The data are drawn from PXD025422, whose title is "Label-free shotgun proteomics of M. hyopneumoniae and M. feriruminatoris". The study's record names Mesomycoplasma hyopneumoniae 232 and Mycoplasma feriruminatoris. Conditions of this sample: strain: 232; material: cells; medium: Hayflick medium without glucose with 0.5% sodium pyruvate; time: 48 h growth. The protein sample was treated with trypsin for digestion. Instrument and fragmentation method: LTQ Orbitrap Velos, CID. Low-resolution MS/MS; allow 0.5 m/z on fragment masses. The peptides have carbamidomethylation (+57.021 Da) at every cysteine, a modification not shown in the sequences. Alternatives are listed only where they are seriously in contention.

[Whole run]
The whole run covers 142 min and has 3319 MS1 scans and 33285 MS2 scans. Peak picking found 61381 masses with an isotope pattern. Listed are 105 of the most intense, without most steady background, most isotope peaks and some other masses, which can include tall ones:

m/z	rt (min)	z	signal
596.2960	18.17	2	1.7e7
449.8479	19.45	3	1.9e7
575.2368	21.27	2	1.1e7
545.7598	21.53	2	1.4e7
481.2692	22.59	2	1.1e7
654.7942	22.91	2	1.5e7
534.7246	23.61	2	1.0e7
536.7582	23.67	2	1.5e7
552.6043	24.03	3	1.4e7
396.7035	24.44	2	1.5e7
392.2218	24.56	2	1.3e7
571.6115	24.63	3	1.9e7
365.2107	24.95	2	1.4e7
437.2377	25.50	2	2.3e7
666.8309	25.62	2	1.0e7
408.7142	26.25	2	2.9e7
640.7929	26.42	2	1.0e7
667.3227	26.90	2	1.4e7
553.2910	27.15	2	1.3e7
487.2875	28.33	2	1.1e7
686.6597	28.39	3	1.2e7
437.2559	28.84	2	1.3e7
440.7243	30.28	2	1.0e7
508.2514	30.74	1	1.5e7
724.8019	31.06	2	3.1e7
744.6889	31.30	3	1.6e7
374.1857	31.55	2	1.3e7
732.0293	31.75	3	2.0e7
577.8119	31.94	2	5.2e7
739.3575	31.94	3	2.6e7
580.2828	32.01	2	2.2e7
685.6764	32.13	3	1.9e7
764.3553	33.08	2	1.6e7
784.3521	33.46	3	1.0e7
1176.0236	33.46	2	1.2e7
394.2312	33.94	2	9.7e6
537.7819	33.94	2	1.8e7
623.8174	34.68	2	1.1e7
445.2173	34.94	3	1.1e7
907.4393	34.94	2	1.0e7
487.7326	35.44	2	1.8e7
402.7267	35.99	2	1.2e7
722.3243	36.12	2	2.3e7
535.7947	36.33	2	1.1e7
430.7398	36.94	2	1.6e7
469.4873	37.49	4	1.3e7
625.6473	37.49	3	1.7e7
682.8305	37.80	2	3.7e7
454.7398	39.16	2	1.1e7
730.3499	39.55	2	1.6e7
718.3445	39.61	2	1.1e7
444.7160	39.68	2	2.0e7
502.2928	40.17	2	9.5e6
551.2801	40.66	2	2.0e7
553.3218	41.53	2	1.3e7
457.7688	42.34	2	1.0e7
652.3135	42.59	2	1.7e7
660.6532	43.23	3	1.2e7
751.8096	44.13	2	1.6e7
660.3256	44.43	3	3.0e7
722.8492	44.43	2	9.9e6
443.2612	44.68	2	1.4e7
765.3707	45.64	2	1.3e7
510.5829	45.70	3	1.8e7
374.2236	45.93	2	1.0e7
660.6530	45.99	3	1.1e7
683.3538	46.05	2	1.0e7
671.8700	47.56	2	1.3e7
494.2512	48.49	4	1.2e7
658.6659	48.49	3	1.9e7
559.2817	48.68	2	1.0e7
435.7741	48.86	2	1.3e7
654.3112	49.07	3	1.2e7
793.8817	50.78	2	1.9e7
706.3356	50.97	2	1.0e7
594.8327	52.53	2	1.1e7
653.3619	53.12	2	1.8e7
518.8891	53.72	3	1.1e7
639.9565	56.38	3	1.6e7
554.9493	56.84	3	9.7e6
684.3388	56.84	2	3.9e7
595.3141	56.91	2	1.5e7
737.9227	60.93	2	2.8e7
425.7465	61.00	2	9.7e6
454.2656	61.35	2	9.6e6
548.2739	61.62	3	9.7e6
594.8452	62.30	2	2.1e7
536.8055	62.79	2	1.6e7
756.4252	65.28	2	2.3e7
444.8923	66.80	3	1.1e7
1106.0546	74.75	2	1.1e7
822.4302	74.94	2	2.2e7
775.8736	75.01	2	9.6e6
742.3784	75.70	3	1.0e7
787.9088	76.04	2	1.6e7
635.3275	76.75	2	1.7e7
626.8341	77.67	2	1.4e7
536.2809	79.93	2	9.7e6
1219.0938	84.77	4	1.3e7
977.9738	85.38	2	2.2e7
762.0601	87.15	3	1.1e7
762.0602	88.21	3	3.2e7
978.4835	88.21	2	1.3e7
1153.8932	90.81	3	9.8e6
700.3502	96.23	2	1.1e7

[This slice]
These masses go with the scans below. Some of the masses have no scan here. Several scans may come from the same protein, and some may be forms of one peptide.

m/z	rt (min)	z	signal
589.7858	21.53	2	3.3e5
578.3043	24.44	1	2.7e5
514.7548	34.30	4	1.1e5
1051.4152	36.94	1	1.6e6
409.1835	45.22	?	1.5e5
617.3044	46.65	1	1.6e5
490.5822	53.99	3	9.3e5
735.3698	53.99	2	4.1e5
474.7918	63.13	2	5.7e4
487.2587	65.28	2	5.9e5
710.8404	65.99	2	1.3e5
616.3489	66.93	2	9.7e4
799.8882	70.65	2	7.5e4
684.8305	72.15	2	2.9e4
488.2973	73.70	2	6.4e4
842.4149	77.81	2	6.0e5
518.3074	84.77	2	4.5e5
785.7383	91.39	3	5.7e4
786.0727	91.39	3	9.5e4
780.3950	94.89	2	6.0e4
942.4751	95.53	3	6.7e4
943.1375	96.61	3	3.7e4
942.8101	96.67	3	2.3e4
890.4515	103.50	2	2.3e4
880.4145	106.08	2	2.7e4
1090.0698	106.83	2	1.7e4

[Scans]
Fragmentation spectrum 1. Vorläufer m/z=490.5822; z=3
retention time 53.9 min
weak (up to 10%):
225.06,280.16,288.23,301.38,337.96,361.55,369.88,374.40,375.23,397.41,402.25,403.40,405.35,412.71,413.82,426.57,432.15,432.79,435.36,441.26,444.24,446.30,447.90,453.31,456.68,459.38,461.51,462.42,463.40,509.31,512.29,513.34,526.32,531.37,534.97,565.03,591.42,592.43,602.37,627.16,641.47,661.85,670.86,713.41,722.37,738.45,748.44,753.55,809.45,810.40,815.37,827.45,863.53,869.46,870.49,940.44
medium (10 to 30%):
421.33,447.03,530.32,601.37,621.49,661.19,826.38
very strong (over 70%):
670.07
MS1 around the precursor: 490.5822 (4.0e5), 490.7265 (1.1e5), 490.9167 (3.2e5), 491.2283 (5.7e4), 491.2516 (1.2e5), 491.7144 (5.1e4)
Assigned peaks: {"670.07": "y11^2", "530.32": "y4", "601.37": "y5", "621.49": "y10^2", "447.03": "y11^3", "661.19": "y11-H2O^2 or y11-NH3^2", "402.25": "y3", "565.03": "y9^2", "531.37": "y4 M+1", "435.36": "b7^2", "534.97": "b9^2", "748.44": "y6", "602.37": "y5 M+1", "403.40": "y3 M+1", "722.37": "b6", "513.34": "y4-NH3", "432.15": "y7^2", "869.46": "b7", "870.49": "b7 M+1"}
Top hit: MPLHQDFAQNIR, almost certain, 99%
Protein: Probable cytosol aminopeptidase (pepA, Q600J3, Mesomycoplasma hyopneumoniae)

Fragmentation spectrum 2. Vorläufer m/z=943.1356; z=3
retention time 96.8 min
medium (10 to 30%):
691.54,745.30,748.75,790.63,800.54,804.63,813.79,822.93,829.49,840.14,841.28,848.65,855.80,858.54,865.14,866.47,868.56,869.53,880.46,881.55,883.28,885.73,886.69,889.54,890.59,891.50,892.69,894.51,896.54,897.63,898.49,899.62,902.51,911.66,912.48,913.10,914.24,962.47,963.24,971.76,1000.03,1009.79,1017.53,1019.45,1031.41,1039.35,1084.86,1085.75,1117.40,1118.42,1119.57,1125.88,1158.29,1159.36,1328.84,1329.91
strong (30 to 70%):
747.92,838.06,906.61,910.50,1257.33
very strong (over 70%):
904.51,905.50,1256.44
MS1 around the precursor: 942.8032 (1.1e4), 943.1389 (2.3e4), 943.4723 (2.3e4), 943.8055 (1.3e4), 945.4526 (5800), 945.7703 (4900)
Assigned peaks: {"904.51": "y8", "1256.44": "y23^2", "838.06": "y23^3", "1084.86": "y20^2", "865.14": "y16^2", "1158.29": "y21^2", "1017.53": "y9"}
Top hit: DSIPVFSSQHPN(deam)SIDAIIPFNDNLGK picked at isotope +1, about even, 60%
Protein: Uncharacterized protein (mhp565, Q5ZZZ2, Mesomycoplasma hyopneumoniae), if the peptide is right

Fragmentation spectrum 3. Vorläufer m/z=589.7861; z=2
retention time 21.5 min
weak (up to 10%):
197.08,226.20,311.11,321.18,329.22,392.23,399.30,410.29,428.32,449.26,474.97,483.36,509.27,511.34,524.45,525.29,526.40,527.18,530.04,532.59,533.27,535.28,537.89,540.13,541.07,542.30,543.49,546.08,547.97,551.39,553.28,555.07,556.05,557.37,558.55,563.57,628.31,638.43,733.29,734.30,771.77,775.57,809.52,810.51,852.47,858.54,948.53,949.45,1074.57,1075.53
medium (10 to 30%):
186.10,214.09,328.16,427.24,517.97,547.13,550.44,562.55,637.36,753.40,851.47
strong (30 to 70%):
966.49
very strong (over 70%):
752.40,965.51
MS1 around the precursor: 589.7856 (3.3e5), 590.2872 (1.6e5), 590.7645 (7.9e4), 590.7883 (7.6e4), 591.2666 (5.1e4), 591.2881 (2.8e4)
Assigned peaks: {"965.51": "y10", "752.40": "y8", "966.49": "y10 M+1", "851.47": "y9", "753.40": "y8 M+1", "214.09": "b2", "427.24": "b4", "328.16": "b3", "637.36": "y7", "186.10": "a2", "550.44": "y6", "852.47": "y9 M+1", "449.26": "y5", "542.30": "b5", "321.18": "y3", "948.53": "y10-NH3", "399.30": "a4", "483.36": "y10^2", "734.30": "y8-H2O", "428.32": "b4 M+1", "410.29": "b4-NH3", "638.43": "y7 M+1", "392.23": "y4", "311.11": "b3-NH3", "197.08": "b2-NH3", "551.39": "y6 M+1", "858.54": "b9", "949.45": "y10-NH3 M+1"}
Top hit: NVNVDSTGASSK, almost certain, 99%
Protein: Uncharacterized protein (mhp565, Q5ZZZ2, Mesomycoplasma hyopneumoniae)

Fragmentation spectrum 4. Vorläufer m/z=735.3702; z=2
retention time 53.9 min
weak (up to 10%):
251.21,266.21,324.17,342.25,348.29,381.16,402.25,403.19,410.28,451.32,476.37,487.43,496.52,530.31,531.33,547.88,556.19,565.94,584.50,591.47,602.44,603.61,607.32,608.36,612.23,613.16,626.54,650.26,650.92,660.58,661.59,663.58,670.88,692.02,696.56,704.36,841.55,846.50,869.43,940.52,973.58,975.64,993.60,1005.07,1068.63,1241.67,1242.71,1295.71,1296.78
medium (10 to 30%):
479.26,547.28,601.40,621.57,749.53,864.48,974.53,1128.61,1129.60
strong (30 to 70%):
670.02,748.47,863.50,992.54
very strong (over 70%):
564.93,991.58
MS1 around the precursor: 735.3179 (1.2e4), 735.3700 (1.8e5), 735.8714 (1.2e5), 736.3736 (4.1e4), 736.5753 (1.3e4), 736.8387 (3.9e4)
The same neutral mass as scan 1, at another charge and at about the same time. Shared peaks include scan 1's b7, y3, y4, y5, y6, y9^2, y10^2 and y11^2.
Assigned peaks: {"564.93": "y9^2", "991.58": "y8", "863.50": "y7", "670.02": "y11^2", "748.47": "y6", "992.54": "y8 M+1", "1128.61": "y9", "621.57": "y10^2", "864.48": "y7 M+1", "601.40": "y5", "1129.60": "y9 M+1", "749.53": "y6 M+1", "479.26": "b4", "974.53": "y8-NH3", "530.31": "y4", "342.25": "b3", "1241.67": "y10", "607.32": "b5", "324.17": "b3-H2O", "1242.71": "y10 M+1", "402.25": "y3", "973.58": "y8-H2O", "451.32": "a4", "869.43": "b7", "531.33": "y4 M+1", "602.44": "y5 M+1", "940.52": "b8", "975.64": "y8-NH3 M+1", "1295.71": "b11", "1068.63": "b9", "1296.78": "b11 M+1", "704.36": "b6-H2O", "608.36": "b5 M+1", "846.50": "y7-NH3"}
Top hit: MPLHQDFAQNIR, almost certain, 99%
Protein: Probable cytosol aminopeptidase (pepA, Q600J3, Mesomycoplasma hyopneumoniae)

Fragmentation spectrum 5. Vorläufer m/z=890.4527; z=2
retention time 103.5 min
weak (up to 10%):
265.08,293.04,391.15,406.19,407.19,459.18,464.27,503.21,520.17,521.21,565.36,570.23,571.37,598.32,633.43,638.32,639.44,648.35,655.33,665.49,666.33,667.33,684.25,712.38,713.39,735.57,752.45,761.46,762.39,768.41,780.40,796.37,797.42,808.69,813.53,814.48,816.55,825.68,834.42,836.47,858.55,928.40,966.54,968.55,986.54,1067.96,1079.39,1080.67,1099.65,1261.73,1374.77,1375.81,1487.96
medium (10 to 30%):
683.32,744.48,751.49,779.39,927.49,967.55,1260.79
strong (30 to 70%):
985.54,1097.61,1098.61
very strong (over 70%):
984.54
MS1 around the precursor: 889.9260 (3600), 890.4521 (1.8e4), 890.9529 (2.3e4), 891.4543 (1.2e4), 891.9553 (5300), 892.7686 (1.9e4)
Assigned peaks: {"984.54": "y9", "1097.61": "y10", "985.54": "y9 M+1", "1098.61": "y10 M+1", "1260.79": "y11", "927.49": "y8", "967.55": "b8 or y9-NH3", "779.39": "b6-NH3", "744.48": "y13^2", "683.32": "b5", "1261.73": "y11 M+1", "1374.77": "y12", "1375.81": "y12 M+1", "813.53": "y7", "796.37": "b6", "712.38": "y6", "966.54": "y9-H2O", "464.27": "y4", "565.36": "y5", "503.21": "b4-NH3", "1080.67": "y10-NH3", "928.40": "y8 M+1", "520.17": "b4", "666.33": "b5-NH3", "293.04": "b2", "684.25": "b5 M+1", "797.42": "b6 M+1", "768.41": "a6", "655.33": "a5", "406.19": "b3", "836.47": "b7-NH3", "780.40": "b6-NH3 M+1", "265.08": "a2", "713.39": "y6 M+1"}
Top hit: YELNYLGNTFTGFLK, almost certain, 99%
Protein: Uncharacterized protein (mhp565, Q5ZZZ2, Mesomycoplasma hyopneumoniae)

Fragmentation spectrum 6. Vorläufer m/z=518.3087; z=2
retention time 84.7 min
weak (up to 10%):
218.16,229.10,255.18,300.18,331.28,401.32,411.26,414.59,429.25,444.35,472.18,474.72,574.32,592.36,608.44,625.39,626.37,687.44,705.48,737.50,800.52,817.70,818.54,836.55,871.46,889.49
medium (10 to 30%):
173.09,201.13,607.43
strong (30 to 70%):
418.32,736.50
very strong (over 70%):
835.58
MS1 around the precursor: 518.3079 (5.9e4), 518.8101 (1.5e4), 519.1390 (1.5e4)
Assigned peaks: {"835.58": "y7", "736.50": "y6", "418.32": "y7^2", "607.43": "y5", "173.09": "a2", "201.13": "b2", "300.18": "b3", "836.55": "y7 M+1", "444.35": "y4", "429.25": "b4", "331.28": "y3", "737.50": "y6 M+1", "705.48": "b6", "218.16": "y2", "474.72": "y8^2", "889.49": "b8", "592.36": "b5", "608.44": "y5 M+1", "687.44": "b6-H2O", "800.52": "b7-H2O", "411.26": "b4-H2O", "574.32": "b5-H2O"}
Top hit: SLVEYILAK, almost certain, 99%
Protein: Probable cytosol aminopeptidase (pepA, Q600J3, Mesomycoplasma hyopneumoniae)

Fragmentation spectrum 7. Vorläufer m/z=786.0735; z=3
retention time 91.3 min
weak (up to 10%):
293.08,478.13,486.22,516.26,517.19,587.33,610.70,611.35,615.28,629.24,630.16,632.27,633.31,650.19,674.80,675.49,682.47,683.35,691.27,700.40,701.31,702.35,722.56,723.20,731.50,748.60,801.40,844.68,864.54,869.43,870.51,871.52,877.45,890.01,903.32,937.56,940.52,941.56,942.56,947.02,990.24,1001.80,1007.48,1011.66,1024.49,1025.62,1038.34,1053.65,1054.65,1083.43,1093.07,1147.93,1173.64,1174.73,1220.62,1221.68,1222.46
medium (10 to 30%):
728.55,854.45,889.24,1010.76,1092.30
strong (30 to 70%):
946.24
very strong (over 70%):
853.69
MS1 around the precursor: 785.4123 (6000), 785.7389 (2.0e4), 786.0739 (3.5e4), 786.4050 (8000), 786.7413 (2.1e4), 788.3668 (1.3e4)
Assigned peaks: {"853.69": "y14^2", "946.24": "y16^2", "1092.30": "y18^2", "1010.76": "y17^2", "889.24": "y15^2", "728.55": "y18^3", "1220.62": "y10", "748.60": "y12^2", "1221.68": "y10 M+1", "650.19": "b6", "1024.49": "y8", "877.45": "y7", "632.27": "b6-H2O", "940.52": "b16^2", "1025.62": "y8 M+1", "691.27": "y6"}
Top hit: ATYENAPIFKPVFWNTVTEK picked at isotope +1, almost certain, 99%
Protein: Uncharacterized protein (mhp565, Q5ZZZ2, Mesomycoplasma hyopneumoniae)

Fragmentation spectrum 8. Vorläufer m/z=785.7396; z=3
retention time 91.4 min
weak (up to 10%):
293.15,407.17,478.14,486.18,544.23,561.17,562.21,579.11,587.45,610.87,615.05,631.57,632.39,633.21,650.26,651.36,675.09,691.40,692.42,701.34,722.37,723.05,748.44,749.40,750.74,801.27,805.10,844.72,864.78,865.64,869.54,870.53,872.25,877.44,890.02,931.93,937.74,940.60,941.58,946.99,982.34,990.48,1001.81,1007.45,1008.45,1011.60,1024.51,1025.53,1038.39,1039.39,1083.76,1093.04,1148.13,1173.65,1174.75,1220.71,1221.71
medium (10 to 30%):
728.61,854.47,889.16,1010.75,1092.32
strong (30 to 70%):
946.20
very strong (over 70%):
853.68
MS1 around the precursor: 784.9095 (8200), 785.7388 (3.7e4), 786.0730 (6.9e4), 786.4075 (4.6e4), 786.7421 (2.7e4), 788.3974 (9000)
Assigned peaks: {"853.68": "y14^2", "946.20": "y16^2", "1092.32": "y18^2", "1010.75": "y17^2", "889.16": "y15^2", "728.61": "y18^3", "675.09": "y11^2", "1220.71": "y10", "610.87": "y10^2", "1024.51": "y8", "877.44": "y7", "1221.71": "y10 M+1", "650.26": "b6", "633.21": "b6-NH3", "748.44": "y12^2", "691.40": "y6", "561.17": "b5-H2O", "940.60": "b16^2", "1025.53": "y8 M+1", "651.36": "b6 M+1"}
Top hit: ATYENAPIFKPVFWNTVTEK, almost certain, 99%
Protein: Uncharacterized protein (mhp565, Q5ZZZ2, Mesomycoplasma hyopneumoniae)

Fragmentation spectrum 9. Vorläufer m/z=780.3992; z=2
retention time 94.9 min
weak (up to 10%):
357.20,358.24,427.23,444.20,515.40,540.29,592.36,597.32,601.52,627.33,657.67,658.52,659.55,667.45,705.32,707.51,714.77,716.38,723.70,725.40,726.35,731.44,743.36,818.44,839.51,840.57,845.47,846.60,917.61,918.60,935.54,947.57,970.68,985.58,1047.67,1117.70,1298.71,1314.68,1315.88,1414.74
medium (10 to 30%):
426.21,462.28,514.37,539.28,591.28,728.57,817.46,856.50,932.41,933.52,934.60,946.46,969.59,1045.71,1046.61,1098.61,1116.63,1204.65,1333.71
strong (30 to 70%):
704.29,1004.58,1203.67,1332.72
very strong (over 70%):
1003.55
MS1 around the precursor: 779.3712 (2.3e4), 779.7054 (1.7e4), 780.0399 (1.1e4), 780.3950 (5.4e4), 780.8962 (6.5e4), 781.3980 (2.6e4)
Assigned peaks: {"1003.55": "y9", "1004.58": "y9 M+1", "1332.72": "y12", "1203.67": "y11", "704.29": "y6", "1333.71": "y12 M+1", "591.28": "y5", "817.46": "y7", "969.59": "b9", "539.28": "b5-H2O", "946.46": "y8", "1204.65": "y11 M+1", "1098.61": "b10", "462.28": "y4", "426.21": "b4-H2O", "1116.63": "y10", "856.50": "b8", "970.68": "b9 M+1", "357.20": "b3", "947.57": "y8 M+1", "444.20": "b4", "1117.70": "y10 M+1", "705.32": "y6 M+1", "592.36": "y5 M+1", "985.58": "y9-H2O", "1298.71": "b12", "725.40": "b7-H2O", "1314.68": "y12-H2O", "818.44": "y7 M+1", "597.32": "b6-NH3", "743.36": "b7", "839.51": "b8-NH3"}
Top hit: NIESIGEILEEADK, highly likely, 90%
Protein: Uncharacterized protein (mhp565, Q5ZZZ2, Mesomycoplasma hyopneumoniae)

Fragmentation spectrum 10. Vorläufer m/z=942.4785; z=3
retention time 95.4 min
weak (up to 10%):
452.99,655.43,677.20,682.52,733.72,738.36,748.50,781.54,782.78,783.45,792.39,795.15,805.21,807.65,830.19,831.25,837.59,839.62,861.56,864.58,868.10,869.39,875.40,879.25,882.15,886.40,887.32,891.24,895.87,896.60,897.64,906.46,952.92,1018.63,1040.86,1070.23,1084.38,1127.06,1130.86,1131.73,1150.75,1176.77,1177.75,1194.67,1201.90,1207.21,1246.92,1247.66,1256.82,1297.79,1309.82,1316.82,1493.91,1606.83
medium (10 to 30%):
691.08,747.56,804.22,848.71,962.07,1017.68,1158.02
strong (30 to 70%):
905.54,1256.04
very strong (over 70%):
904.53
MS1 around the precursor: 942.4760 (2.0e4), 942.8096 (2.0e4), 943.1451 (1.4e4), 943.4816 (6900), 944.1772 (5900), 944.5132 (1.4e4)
Assigned peaks: {"904.53": "y8", "1256.04": "y23^2", "905.54": "y8 M+1", "1017.68": "y9", "1158.02": "y21^2", "848.71": "b16^2", "804.22": "b15-H2O^2", "839.62": "b16-H2O^2", "1018.63": "y9 M+1", "655.43": "b12^2", "1130.86": "y10", "452.99": "y8^2", "1207.21": "y22^2", "1309.82": "b12", "1040.86": "y19^2", "1316.82": "y12", "864.58": "y16^2", "1131.73": "y10 M+1"}
Top hit: DSIPVFSSQHPNSIDAIIPFNDNLGK, almost certain, 99%
Protein: Uncharacterized protein (mhp565, Q5ZZZ2, Mesomycoplasma hyopneumoniae)

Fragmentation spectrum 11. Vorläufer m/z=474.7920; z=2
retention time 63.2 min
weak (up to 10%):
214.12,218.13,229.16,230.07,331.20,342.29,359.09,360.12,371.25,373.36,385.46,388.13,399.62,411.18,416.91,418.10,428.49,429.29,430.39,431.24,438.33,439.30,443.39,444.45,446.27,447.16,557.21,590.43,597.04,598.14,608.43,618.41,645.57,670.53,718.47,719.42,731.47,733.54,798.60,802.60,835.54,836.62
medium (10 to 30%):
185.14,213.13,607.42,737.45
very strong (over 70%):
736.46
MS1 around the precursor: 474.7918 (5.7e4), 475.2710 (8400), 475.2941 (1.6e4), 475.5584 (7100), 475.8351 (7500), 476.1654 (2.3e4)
Against scan 6, this peptide measures about 87.03 Da lighter. The peaks in common include scan 6's y3, y4, y5, y6 and y7. Shifted by that mass: that scan's b3 to 213.13 (b2 here), b4 to 342.29 (b3 here), b6 to 618.41 (b5 here).
Assigned peaks: {"736.46": "y6", "737.45": "y6 M+1", "185.14": "a2", "213.13": "b2", "607.42": "y5", "835.54": "y7", "718.47": "y6-H2O", "444.45": "y4", "331.20": "y3", "342.29": "b3", "608.43": "y5 M+1", "618.41": "b5", "731.47": "b6", "836.62": "y7 M+1"}
Top hit: LVEYILAK, almost certain, 99%
Protein: Probable cytosol aminopeptidase (pepA, Q600J3, Mesomycoplasma hyopneumoniae)

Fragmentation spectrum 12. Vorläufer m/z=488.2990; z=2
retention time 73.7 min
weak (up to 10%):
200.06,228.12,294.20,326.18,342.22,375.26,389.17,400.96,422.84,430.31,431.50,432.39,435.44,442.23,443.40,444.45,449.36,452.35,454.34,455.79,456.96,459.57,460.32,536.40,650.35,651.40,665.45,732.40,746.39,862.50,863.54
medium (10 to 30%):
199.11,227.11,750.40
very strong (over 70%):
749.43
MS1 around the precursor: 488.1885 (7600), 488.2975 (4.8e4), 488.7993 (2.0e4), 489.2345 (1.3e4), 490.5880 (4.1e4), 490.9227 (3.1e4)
Assigned peaks: {"749.43": "y6", "750.40": "y6 M+1", "199.11": "a2", "227.11": "b2", "650.35": "y5", "862.50": "y7", "651.40": "y5 M+1", "294.20": "y2", "536.40": "y4", "863.54": "y7 M+1"}
Top hit: IIVNEIFK, almost certain, 99%
Protein: Uncharacterized protein (mhp565, Q5ZZZ2, Mesomycoplasma hyopneumoniae)

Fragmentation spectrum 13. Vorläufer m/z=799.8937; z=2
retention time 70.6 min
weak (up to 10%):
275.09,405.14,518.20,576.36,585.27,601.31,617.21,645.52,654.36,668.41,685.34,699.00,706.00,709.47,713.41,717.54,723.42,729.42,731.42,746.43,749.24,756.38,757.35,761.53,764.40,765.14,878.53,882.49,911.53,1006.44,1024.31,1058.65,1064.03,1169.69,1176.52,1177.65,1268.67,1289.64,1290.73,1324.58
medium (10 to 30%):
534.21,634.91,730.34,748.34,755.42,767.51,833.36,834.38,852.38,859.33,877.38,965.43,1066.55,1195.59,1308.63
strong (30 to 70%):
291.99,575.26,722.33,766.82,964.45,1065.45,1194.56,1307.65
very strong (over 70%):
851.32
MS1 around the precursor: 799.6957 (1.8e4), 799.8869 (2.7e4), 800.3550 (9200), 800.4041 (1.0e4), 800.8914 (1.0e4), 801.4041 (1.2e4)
Assigned peaks: {"851.32": "y7", "722.33": "y6", "1307.65": "y11", "1065.45": "y9", "1194.56": "y10", "575.26": "y5", "291.99": "b2", "964.45": "y8", "1308.63": "y11 M+1", "730.34": "b6-H2O", "852.38": "y7 M+1", "833.36": "y7-H2O", "1066.55": "y9 M+1", "859.33": "b7-H2O", "534.21": "b4", "748.34": "b6", "877.38": "b7", "965.43": "y8 M+1", "723.42": "y6 M+1", "617.21": "b5-H2O", "1006.44": "b8-H2O", "518.20": "y4", "405.14": "b3", "1176.52": "y10-H2O", "654.36": "y11^2", "1024.31": "b8", "576.36": "y5 M+1", "1324.58": "b11", "749.24": "b6 M+1", "1289.64": "y11-H2O", "878.53": "b7 M+1"}
Top hit: YQIETIEFGNEQK, highly likely, 90%
Protein: Uncharacterized protein (mhp565, Q5ZZZ2, Mesomycoplasma hyopneumoniae)

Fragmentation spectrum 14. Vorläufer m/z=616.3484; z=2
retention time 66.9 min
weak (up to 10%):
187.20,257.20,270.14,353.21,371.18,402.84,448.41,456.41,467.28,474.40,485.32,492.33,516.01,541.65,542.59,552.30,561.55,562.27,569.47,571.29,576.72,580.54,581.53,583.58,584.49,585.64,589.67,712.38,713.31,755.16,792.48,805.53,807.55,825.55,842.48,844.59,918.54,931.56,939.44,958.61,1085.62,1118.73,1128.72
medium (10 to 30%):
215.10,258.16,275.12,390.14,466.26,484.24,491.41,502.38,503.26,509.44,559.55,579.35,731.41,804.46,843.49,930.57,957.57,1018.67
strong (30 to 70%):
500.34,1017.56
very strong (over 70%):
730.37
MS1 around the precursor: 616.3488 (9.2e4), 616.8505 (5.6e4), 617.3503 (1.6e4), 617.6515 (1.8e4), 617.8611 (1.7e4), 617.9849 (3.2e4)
Assigned peaks: {"730.37": "y6", "1017.56": "y9", "500.34": "y9-H2O^2", "390.14": "y3", "731.41": "y6 M+1", "1018.67": "y9 M+1", "843.49": "y7", "484.24": "b5-H2O", "503.26": "y4", "502.38": "b5", "930.57": "y8", "509.44": "y9^2", "275.12": "y2", "466.26": "y8^2", "215.10": "b2", "258.16": "y2-NH3", "957.57": "b9", "939.44": "b9-H2O", "371.18": "b4-H2O", "187.20": "a2", "931.56": "y8 M+1", "842.48": "b8", "1118.73": "y10", "257.20": "y2-H2O", "844.59": "y7 M+1", "958.61": "b9 M+1", "1085.62": "b10"}
Top hit: LTSSLLNLDQK, almost certain, 99%
Protein: Uncharacterized protein (mhp565, Q5ZZZ2, Mesomycoplasma hyopneumoniae)

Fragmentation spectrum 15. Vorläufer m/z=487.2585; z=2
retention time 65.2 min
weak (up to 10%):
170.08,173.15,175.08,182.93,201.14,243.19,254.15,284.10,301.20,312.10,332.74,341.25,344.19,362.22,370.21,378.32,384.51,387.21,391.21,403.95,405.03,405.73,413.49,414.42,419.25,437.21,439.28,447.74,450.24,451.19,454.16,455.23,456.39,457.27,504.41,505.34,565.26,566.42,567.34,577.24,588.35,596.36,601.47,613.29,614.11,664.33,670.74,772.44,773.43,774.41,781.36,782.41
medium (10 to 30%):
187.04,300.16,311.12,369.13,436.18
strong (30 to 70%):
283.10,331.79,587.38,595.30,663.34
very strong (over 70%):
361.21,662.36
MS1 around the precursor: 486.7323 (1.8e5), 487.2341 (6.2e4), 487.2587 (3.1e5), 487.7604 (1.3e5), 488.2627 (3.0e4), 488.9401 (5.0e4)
Assigned peaks: {"361.21": "y2", "587.38": "y4", "595.30": "b6-H2O", "369.13": "b4-H2O", "773.43": "y6", "362.22": "y2 M+1", "588.35": "y4 M+1", "175.08": "y1", "596.36": "b6-H2O M+1", "781.36": "b7-H2O", "387.21": "b4", "344.19": "y2-NH3", "457.27": "y3-NH3", "370.21": "b4-H2O M+1", "774.41": "y6 M+1", "782.41": "b7-H2O M+1"}
Top hit: EAGELIWR, more likely than not, 65%
Protein: Probable cytosol aminopeptidase (pepA, Q600J3, Mesomycoplasma hyopneumoniae), if the peptide is right

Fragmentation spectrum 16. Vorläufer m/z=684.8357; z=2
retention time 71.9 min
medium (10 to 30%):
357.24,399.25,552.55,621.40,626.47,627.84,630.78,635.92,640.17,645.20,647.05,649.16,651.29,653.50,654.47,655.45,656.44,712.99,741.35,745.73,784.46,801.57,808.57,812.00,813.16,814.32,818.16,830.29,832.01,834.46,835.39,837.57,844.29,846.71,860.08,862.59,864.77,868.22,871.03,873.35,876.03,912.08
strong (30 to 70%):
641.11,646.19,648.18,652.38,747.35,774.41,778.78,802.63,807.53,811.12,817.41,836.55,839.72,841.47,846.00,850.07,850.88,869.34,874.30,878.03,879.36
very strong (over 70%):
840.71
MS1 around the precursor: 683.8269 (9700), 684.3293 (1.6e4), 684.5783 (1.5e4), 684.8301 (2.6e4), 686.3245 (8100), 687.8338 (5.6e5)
Assigned peaks: nothing assigned
Top hit: none found

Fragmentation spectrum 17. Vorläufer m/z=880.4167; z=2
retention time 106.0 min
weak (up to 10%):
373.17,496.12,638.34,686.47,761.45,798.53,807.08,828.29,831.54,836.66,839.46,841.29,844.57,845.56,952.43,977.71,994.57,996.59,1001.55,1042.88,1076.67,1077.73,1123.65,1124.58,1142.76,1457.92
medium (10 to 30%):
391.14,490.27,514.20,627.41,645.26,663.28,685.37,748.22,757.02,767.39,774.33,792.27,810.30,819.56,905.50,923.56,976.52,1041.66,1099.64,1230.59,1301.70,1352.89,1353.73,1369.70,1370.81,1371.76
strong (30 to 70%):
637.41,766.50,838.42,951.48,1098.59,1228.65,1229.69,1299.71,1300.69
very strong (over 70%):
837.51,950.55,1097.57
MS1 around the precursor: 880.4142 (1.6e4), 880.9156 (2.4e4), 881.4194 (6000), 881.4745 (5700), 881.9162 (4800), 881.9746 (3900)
Assigned peaks: {"1097.57": "y9", "837.51": "y7", "950.55": "y8", "1228.65": "y10", "1098.59": "y9 M+1", "1299.71": "y11", "766.50": "y6", "1229.69": "y10 M+1", "838.42": "y7 M+1", "637.41": "y5", "951.48": "y8 M+1", "1300.69": "y11 M+1", "1370.81": "y12", "767.39": "y6 M+1", "976.52": "b11-H2O", "391.14": "y3", "905.50": "b10-H2O", "490.27": "y4", "514.20": "b7-H2O", "810.30": "b9", "1371.76": "y12 M+1", "923.56": "b10", "645.26": "b8-H2O", "1369.70": "b14", "663.28": "b8", "994.57": "b11", "373.17": "y3-H2O or b5-NH3", "638.34": "y5 M+1", "1123.65": "b12", "977.71": "b11-H2O M+1"}
Top hit: AGSSSAAMFLAEFVEDK, almost certain, 99%
Protein: Probable cytosol aminopeptidase (pepA, Q600J3, Mesomycoplasma hyopneumoniae)

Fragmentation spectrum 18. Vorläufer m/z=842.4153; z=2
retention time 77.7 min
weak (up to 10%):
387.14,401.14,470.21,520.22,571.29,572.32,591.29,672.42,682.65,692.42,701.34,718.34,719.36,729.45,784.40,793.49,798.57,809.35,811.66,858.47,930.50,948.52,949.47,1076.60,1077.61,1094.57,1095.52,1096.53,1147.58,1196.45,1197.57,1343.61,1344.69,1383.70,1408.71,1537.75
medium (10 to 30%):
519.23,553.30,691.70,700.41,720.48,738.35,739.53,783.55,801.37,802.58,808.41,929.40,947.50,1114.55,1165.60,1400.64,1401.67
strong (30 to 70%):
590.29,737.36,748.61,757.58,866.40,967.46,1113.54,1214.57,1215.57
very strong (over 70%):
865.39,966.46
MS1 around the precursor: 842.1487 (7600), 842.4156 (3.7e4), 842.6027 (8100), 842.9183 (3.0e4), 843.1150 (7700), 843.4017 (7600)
Assigned peaks: {"966.46": "y9", "865.39": "y8", "1113.54": "y10", "757.58": "y14^2", "737.36": "y6", "1214.57": "y11", "748.61": "y14-H2O^2", "967.46": "y9 M+1", "866.40": "y8 M+1", "1215.57": "y11 M+1", "590.29": "y5", "1114.55": "y10 M+1", "801.37": "b8-H2O", "808.41": "y7", "1400.64": "y13", "519.23": "y4", "700.41": "b7-H2O", "738.35": "y6 M+1", "1401.67": "y13 M+1", "947.50": "b10", "929.40": "b10-H2O", "553.30": "b6-H2O", "1165.60": "b12", "1095.52": "y10-H2O", "809.35": "y7 M+1", "718.34": "b7", "591.29": "y5 M+1", "571.29": "b6", "1343.61": "y12", "1076.60": "b11-H2O", "1094.57": "b11", "1537.75": "b15", "520.22": "y4 M+1", "1383.70": "y13-NH3", "701.34": "b7-H2O M+1", "1147.58": "b12-H2O", "1344.69": "y12 M+1", "387.14": "y3-H2O", "1408.71": "b14", "858.47": "b9-H2O", "1077.61": "b11-H2O M+1", "672.42": "y12^2", "470.21": "b5"}
Top hit: VALGETFTGAFANEEK, almost certain, 99%
Protein: Probable cytosol aminopeptidase (pepA, Q600J3, Mesomycoplasma hyopneumoniae)

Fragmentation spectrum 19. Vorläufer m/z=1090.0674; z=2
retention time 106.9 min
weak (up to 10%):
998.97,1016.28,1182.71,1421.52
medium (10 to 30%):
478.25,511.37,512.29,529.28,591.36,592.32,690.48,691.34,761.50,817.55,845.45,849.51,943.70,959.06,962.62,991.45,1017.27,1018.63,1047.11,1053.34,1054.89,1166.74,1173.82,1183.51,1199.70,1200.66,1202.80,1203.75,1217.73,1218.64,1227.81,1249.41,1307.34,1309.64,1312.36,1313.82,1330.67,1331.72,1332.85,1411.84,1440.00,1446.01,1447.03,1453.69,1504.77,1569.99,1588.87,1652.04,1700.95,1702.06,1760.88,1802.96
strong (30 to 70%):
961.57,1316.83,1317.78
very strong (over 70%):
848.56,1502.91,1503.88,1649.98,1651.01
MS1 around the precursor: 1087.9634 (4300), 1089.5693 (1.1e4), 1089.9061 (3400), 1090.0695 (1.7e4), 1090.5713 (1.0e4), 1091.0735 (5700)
Assigned peaks: {"848.56": "y8", "1502.91": "y14", "1503.88": "y14 M+1", "1649.98": "y15", "961.57": "y9", "1316.83": "y12", "1317.78": "y12 M+1", "591.36": "y5", "849.51": "y8 M+1", "1330.67": "b12", "962.62": "y9 M+1", "529.28": "b5", "512.29": "b5-NH3", "1202.80": "y11", "478.25": "y4", "1331.72": "b12 M+1", "511.37": "b5-H2O", "690.48": "y6", "1217.73": "b11", "1200.66": "b11-NH3", "1702.06": "b16 M+1", "592.32": "y5 M+1", "761.50": "y7", "1700.95": "b16", "1199.70": "b11-H2O", "845.45": "b8-NH3"}
Top hit: SLDNVFGENQIISAVLTTEK picked at isotope +1, highly likely, 90%; alternatively SLDNVFGEN(deam)QIISAVLTTEK, less likely, 5%
Either deamidation, or the instrument picked a heavier isotope.
Protein: Uncharacterized protein (mhp565, Q5ZZZ2, Mesomycoplasma hyopneumoniae)

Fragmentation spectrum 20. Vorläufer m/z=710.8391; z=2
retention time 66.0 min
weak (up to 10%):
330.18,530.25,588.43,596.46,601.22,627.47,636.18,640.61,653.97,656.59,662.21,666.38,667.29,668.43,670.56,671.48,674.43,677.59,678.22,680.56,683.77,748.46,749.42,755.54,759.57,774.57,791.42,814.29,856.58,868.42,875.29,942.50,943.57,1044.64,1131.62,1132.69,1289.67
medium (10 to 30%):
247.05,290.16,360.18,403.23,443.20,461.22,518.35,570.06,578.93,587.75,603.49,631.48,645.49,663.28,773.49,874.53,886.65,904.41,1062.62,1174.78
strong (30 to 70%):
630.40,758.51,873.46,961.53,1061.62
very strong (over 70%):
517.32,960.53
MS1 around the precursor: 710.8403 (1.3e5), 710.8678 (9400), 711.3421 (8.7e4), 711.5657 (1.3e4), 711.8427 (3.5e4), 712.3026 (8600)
Assigned peaks: {"960.53": "y8", "517.32": "y4", "1061.62": "y9", "873.46": "y7", "630.40": "y5", "961.53": "y8 M+1", "758.51": "y6", "1062.62": "y9 M+1", "578.93": "y10-H2O^2", "904.41": "b8", "587.75": "y10^2", "874.53": "y7 M+1", "461.22": "b4", "403.23": "y3", "360.18": "b3", "247.05": "b2", "290.16": "y2", "518.35": "y4 M+1", "645.49": "y11^2", "631.48": "y5 M+1", "663.28": "b6", "443.20": "b4-H2O", "759.57": "y6 M+1", "791.42": "b7", "530.25": "b5-H2O", "1044.64": "y9-NH3", "942.50": "y8-H2O", "856.58": "y7-NH3", "1289.67": "y11", "1131.62": "b10"}
Top hit: MDLTSDQINLDR, almost certain, 99%
Protein: Uncharacterized protein (mhp565, Q5ZZZ2, Mesomycoplasma hyopneumoniae)

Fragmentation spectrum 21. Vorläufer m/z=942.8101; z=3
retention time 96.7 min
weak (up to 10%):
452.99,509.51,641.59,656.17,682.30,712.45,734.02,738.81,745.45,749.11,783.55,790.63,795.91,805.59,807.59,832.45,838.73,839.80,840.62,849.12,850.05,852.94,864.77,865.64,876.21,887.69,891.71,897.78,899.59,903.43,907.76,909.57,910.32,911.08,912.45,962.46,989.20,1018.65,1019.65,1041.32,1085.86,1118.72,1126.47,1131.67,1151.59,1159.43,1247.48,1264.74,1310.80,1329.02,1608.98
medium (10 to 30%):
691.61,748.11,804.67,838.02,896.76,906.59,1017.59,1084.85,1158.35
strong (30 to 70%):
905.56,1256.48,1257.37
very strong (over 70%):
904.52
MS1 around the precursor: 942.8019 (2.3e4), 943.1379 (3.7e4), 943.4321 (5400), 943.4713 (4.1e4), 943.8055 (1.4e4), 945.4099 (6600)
Against scan 10, this peptide measures about 0.99 Da heavier. Shared peaks include scan 10's b16^2, y8, y9, y21^2 and y23^2.
Assigned peaks: {"904.52": "y8", "1256.48": "y23^2", "838.02": "y23^3", "1158.35": "y21^2", "1017.59": "y9", "1084.85": "y20^2", "896.76": "b17-H2O^2", "1018.65": "y9 M+1", "849.12": "b16^2"}
Top hit: DSIPVFSSQHPN(deam)SIDAIIPFNDNLGK, more likely than not, 65%; alternatively DSIPVFSSQ(deam)HPNSIDAIIPFNDNLGK, less likely, 20%
Same sequence; the site is what is uncertain.
Protein: Uncharacterized protein (mhp565, Q5ZZZ2, Mesomycoplasma hyopneumoniae)

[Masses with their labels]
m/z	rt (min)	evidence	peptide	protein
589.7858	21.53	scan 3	NVNVDSTGASSK	mhp565
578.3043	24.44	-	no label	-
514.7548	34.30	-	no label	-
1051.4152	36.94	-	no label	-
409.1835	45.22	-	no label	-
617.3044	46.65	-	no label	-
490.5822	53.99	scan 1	MPLHQDFAQNIR	pepA
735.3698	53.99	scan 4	MPLHQDFAQNIR	pepA
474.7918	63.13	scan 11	LVEYILAK	pepA
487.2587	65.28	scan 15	EAGELIWR (uncertain)	pepA, if the peptide is right
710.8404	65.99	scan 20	MDLTSDQINLDR	mhp565
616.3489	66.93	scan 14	LTSSLLNLDQK	mhp565
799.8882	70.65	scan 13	YQIETIEFGNEQK	mhp565
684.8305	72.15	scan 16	no label	-
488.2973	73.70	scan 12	IIVNEIFK	mhp565
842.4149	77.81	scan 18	VALGETFTGAFANEEK	pepA
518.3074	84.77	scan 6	SLVEYILAK	pepA
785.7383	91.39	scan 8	ATYENAPIFKPVFWNTVTEK	mhp565
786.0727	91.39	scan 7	ATYENAPIFKPVFWNTVTEK picked at isotope +1	mhp565
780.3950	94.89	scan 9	NIESIGEILEEADK	mhp565
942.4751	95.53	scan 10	DSIPVFSSQHPNSIDAIIPFNDNLGK	mhp565
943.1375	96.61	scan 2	DSIPVFSSQHPN(deam)SIDAIIPFNDNLGK picked at isotope +1 (uncertain)	mhp565, if the peptide is right
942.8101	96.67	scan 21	DSIPVFSSQHPN(deam)SIDAIIPFNDNLGK (site uncertain)	mhp565
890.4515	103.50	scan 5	YELNYLGNTFTGFLK	mhp565
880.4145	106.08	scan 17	AGSSSAAMFLAEFVEDK	pepA
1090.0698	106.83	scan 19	SLDNVFGENQIISAVLTTEK picked at isotope +1	mhp565

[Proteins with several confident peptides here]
- Scans 1, 4, 6, 11, 17 and 18: 5 peptides of Probable cytosol aminopeptidase (pepA, Q600J3, Mesomycoplasma hyopneumoniae). These scans cover residues 348-363, 382-393, 409-425 and 449-457 of its 459 residues. Scan 15 may belong here too.
- Scans 3, 5, 7, 8, 9, 10, 12, 13, 14, 19, 20 and 21: 10 peptides of Uncharacterized protein (mhp565, Q5ZZZ2, Mesomycoplasma hyopneumoniae). These scans cover residues 100-119, 147-169, 383-396, 466-477, 664-683, 860-893, 951-963 and 1164-1178 of its 1356 residues. Scan 2 may belong here too.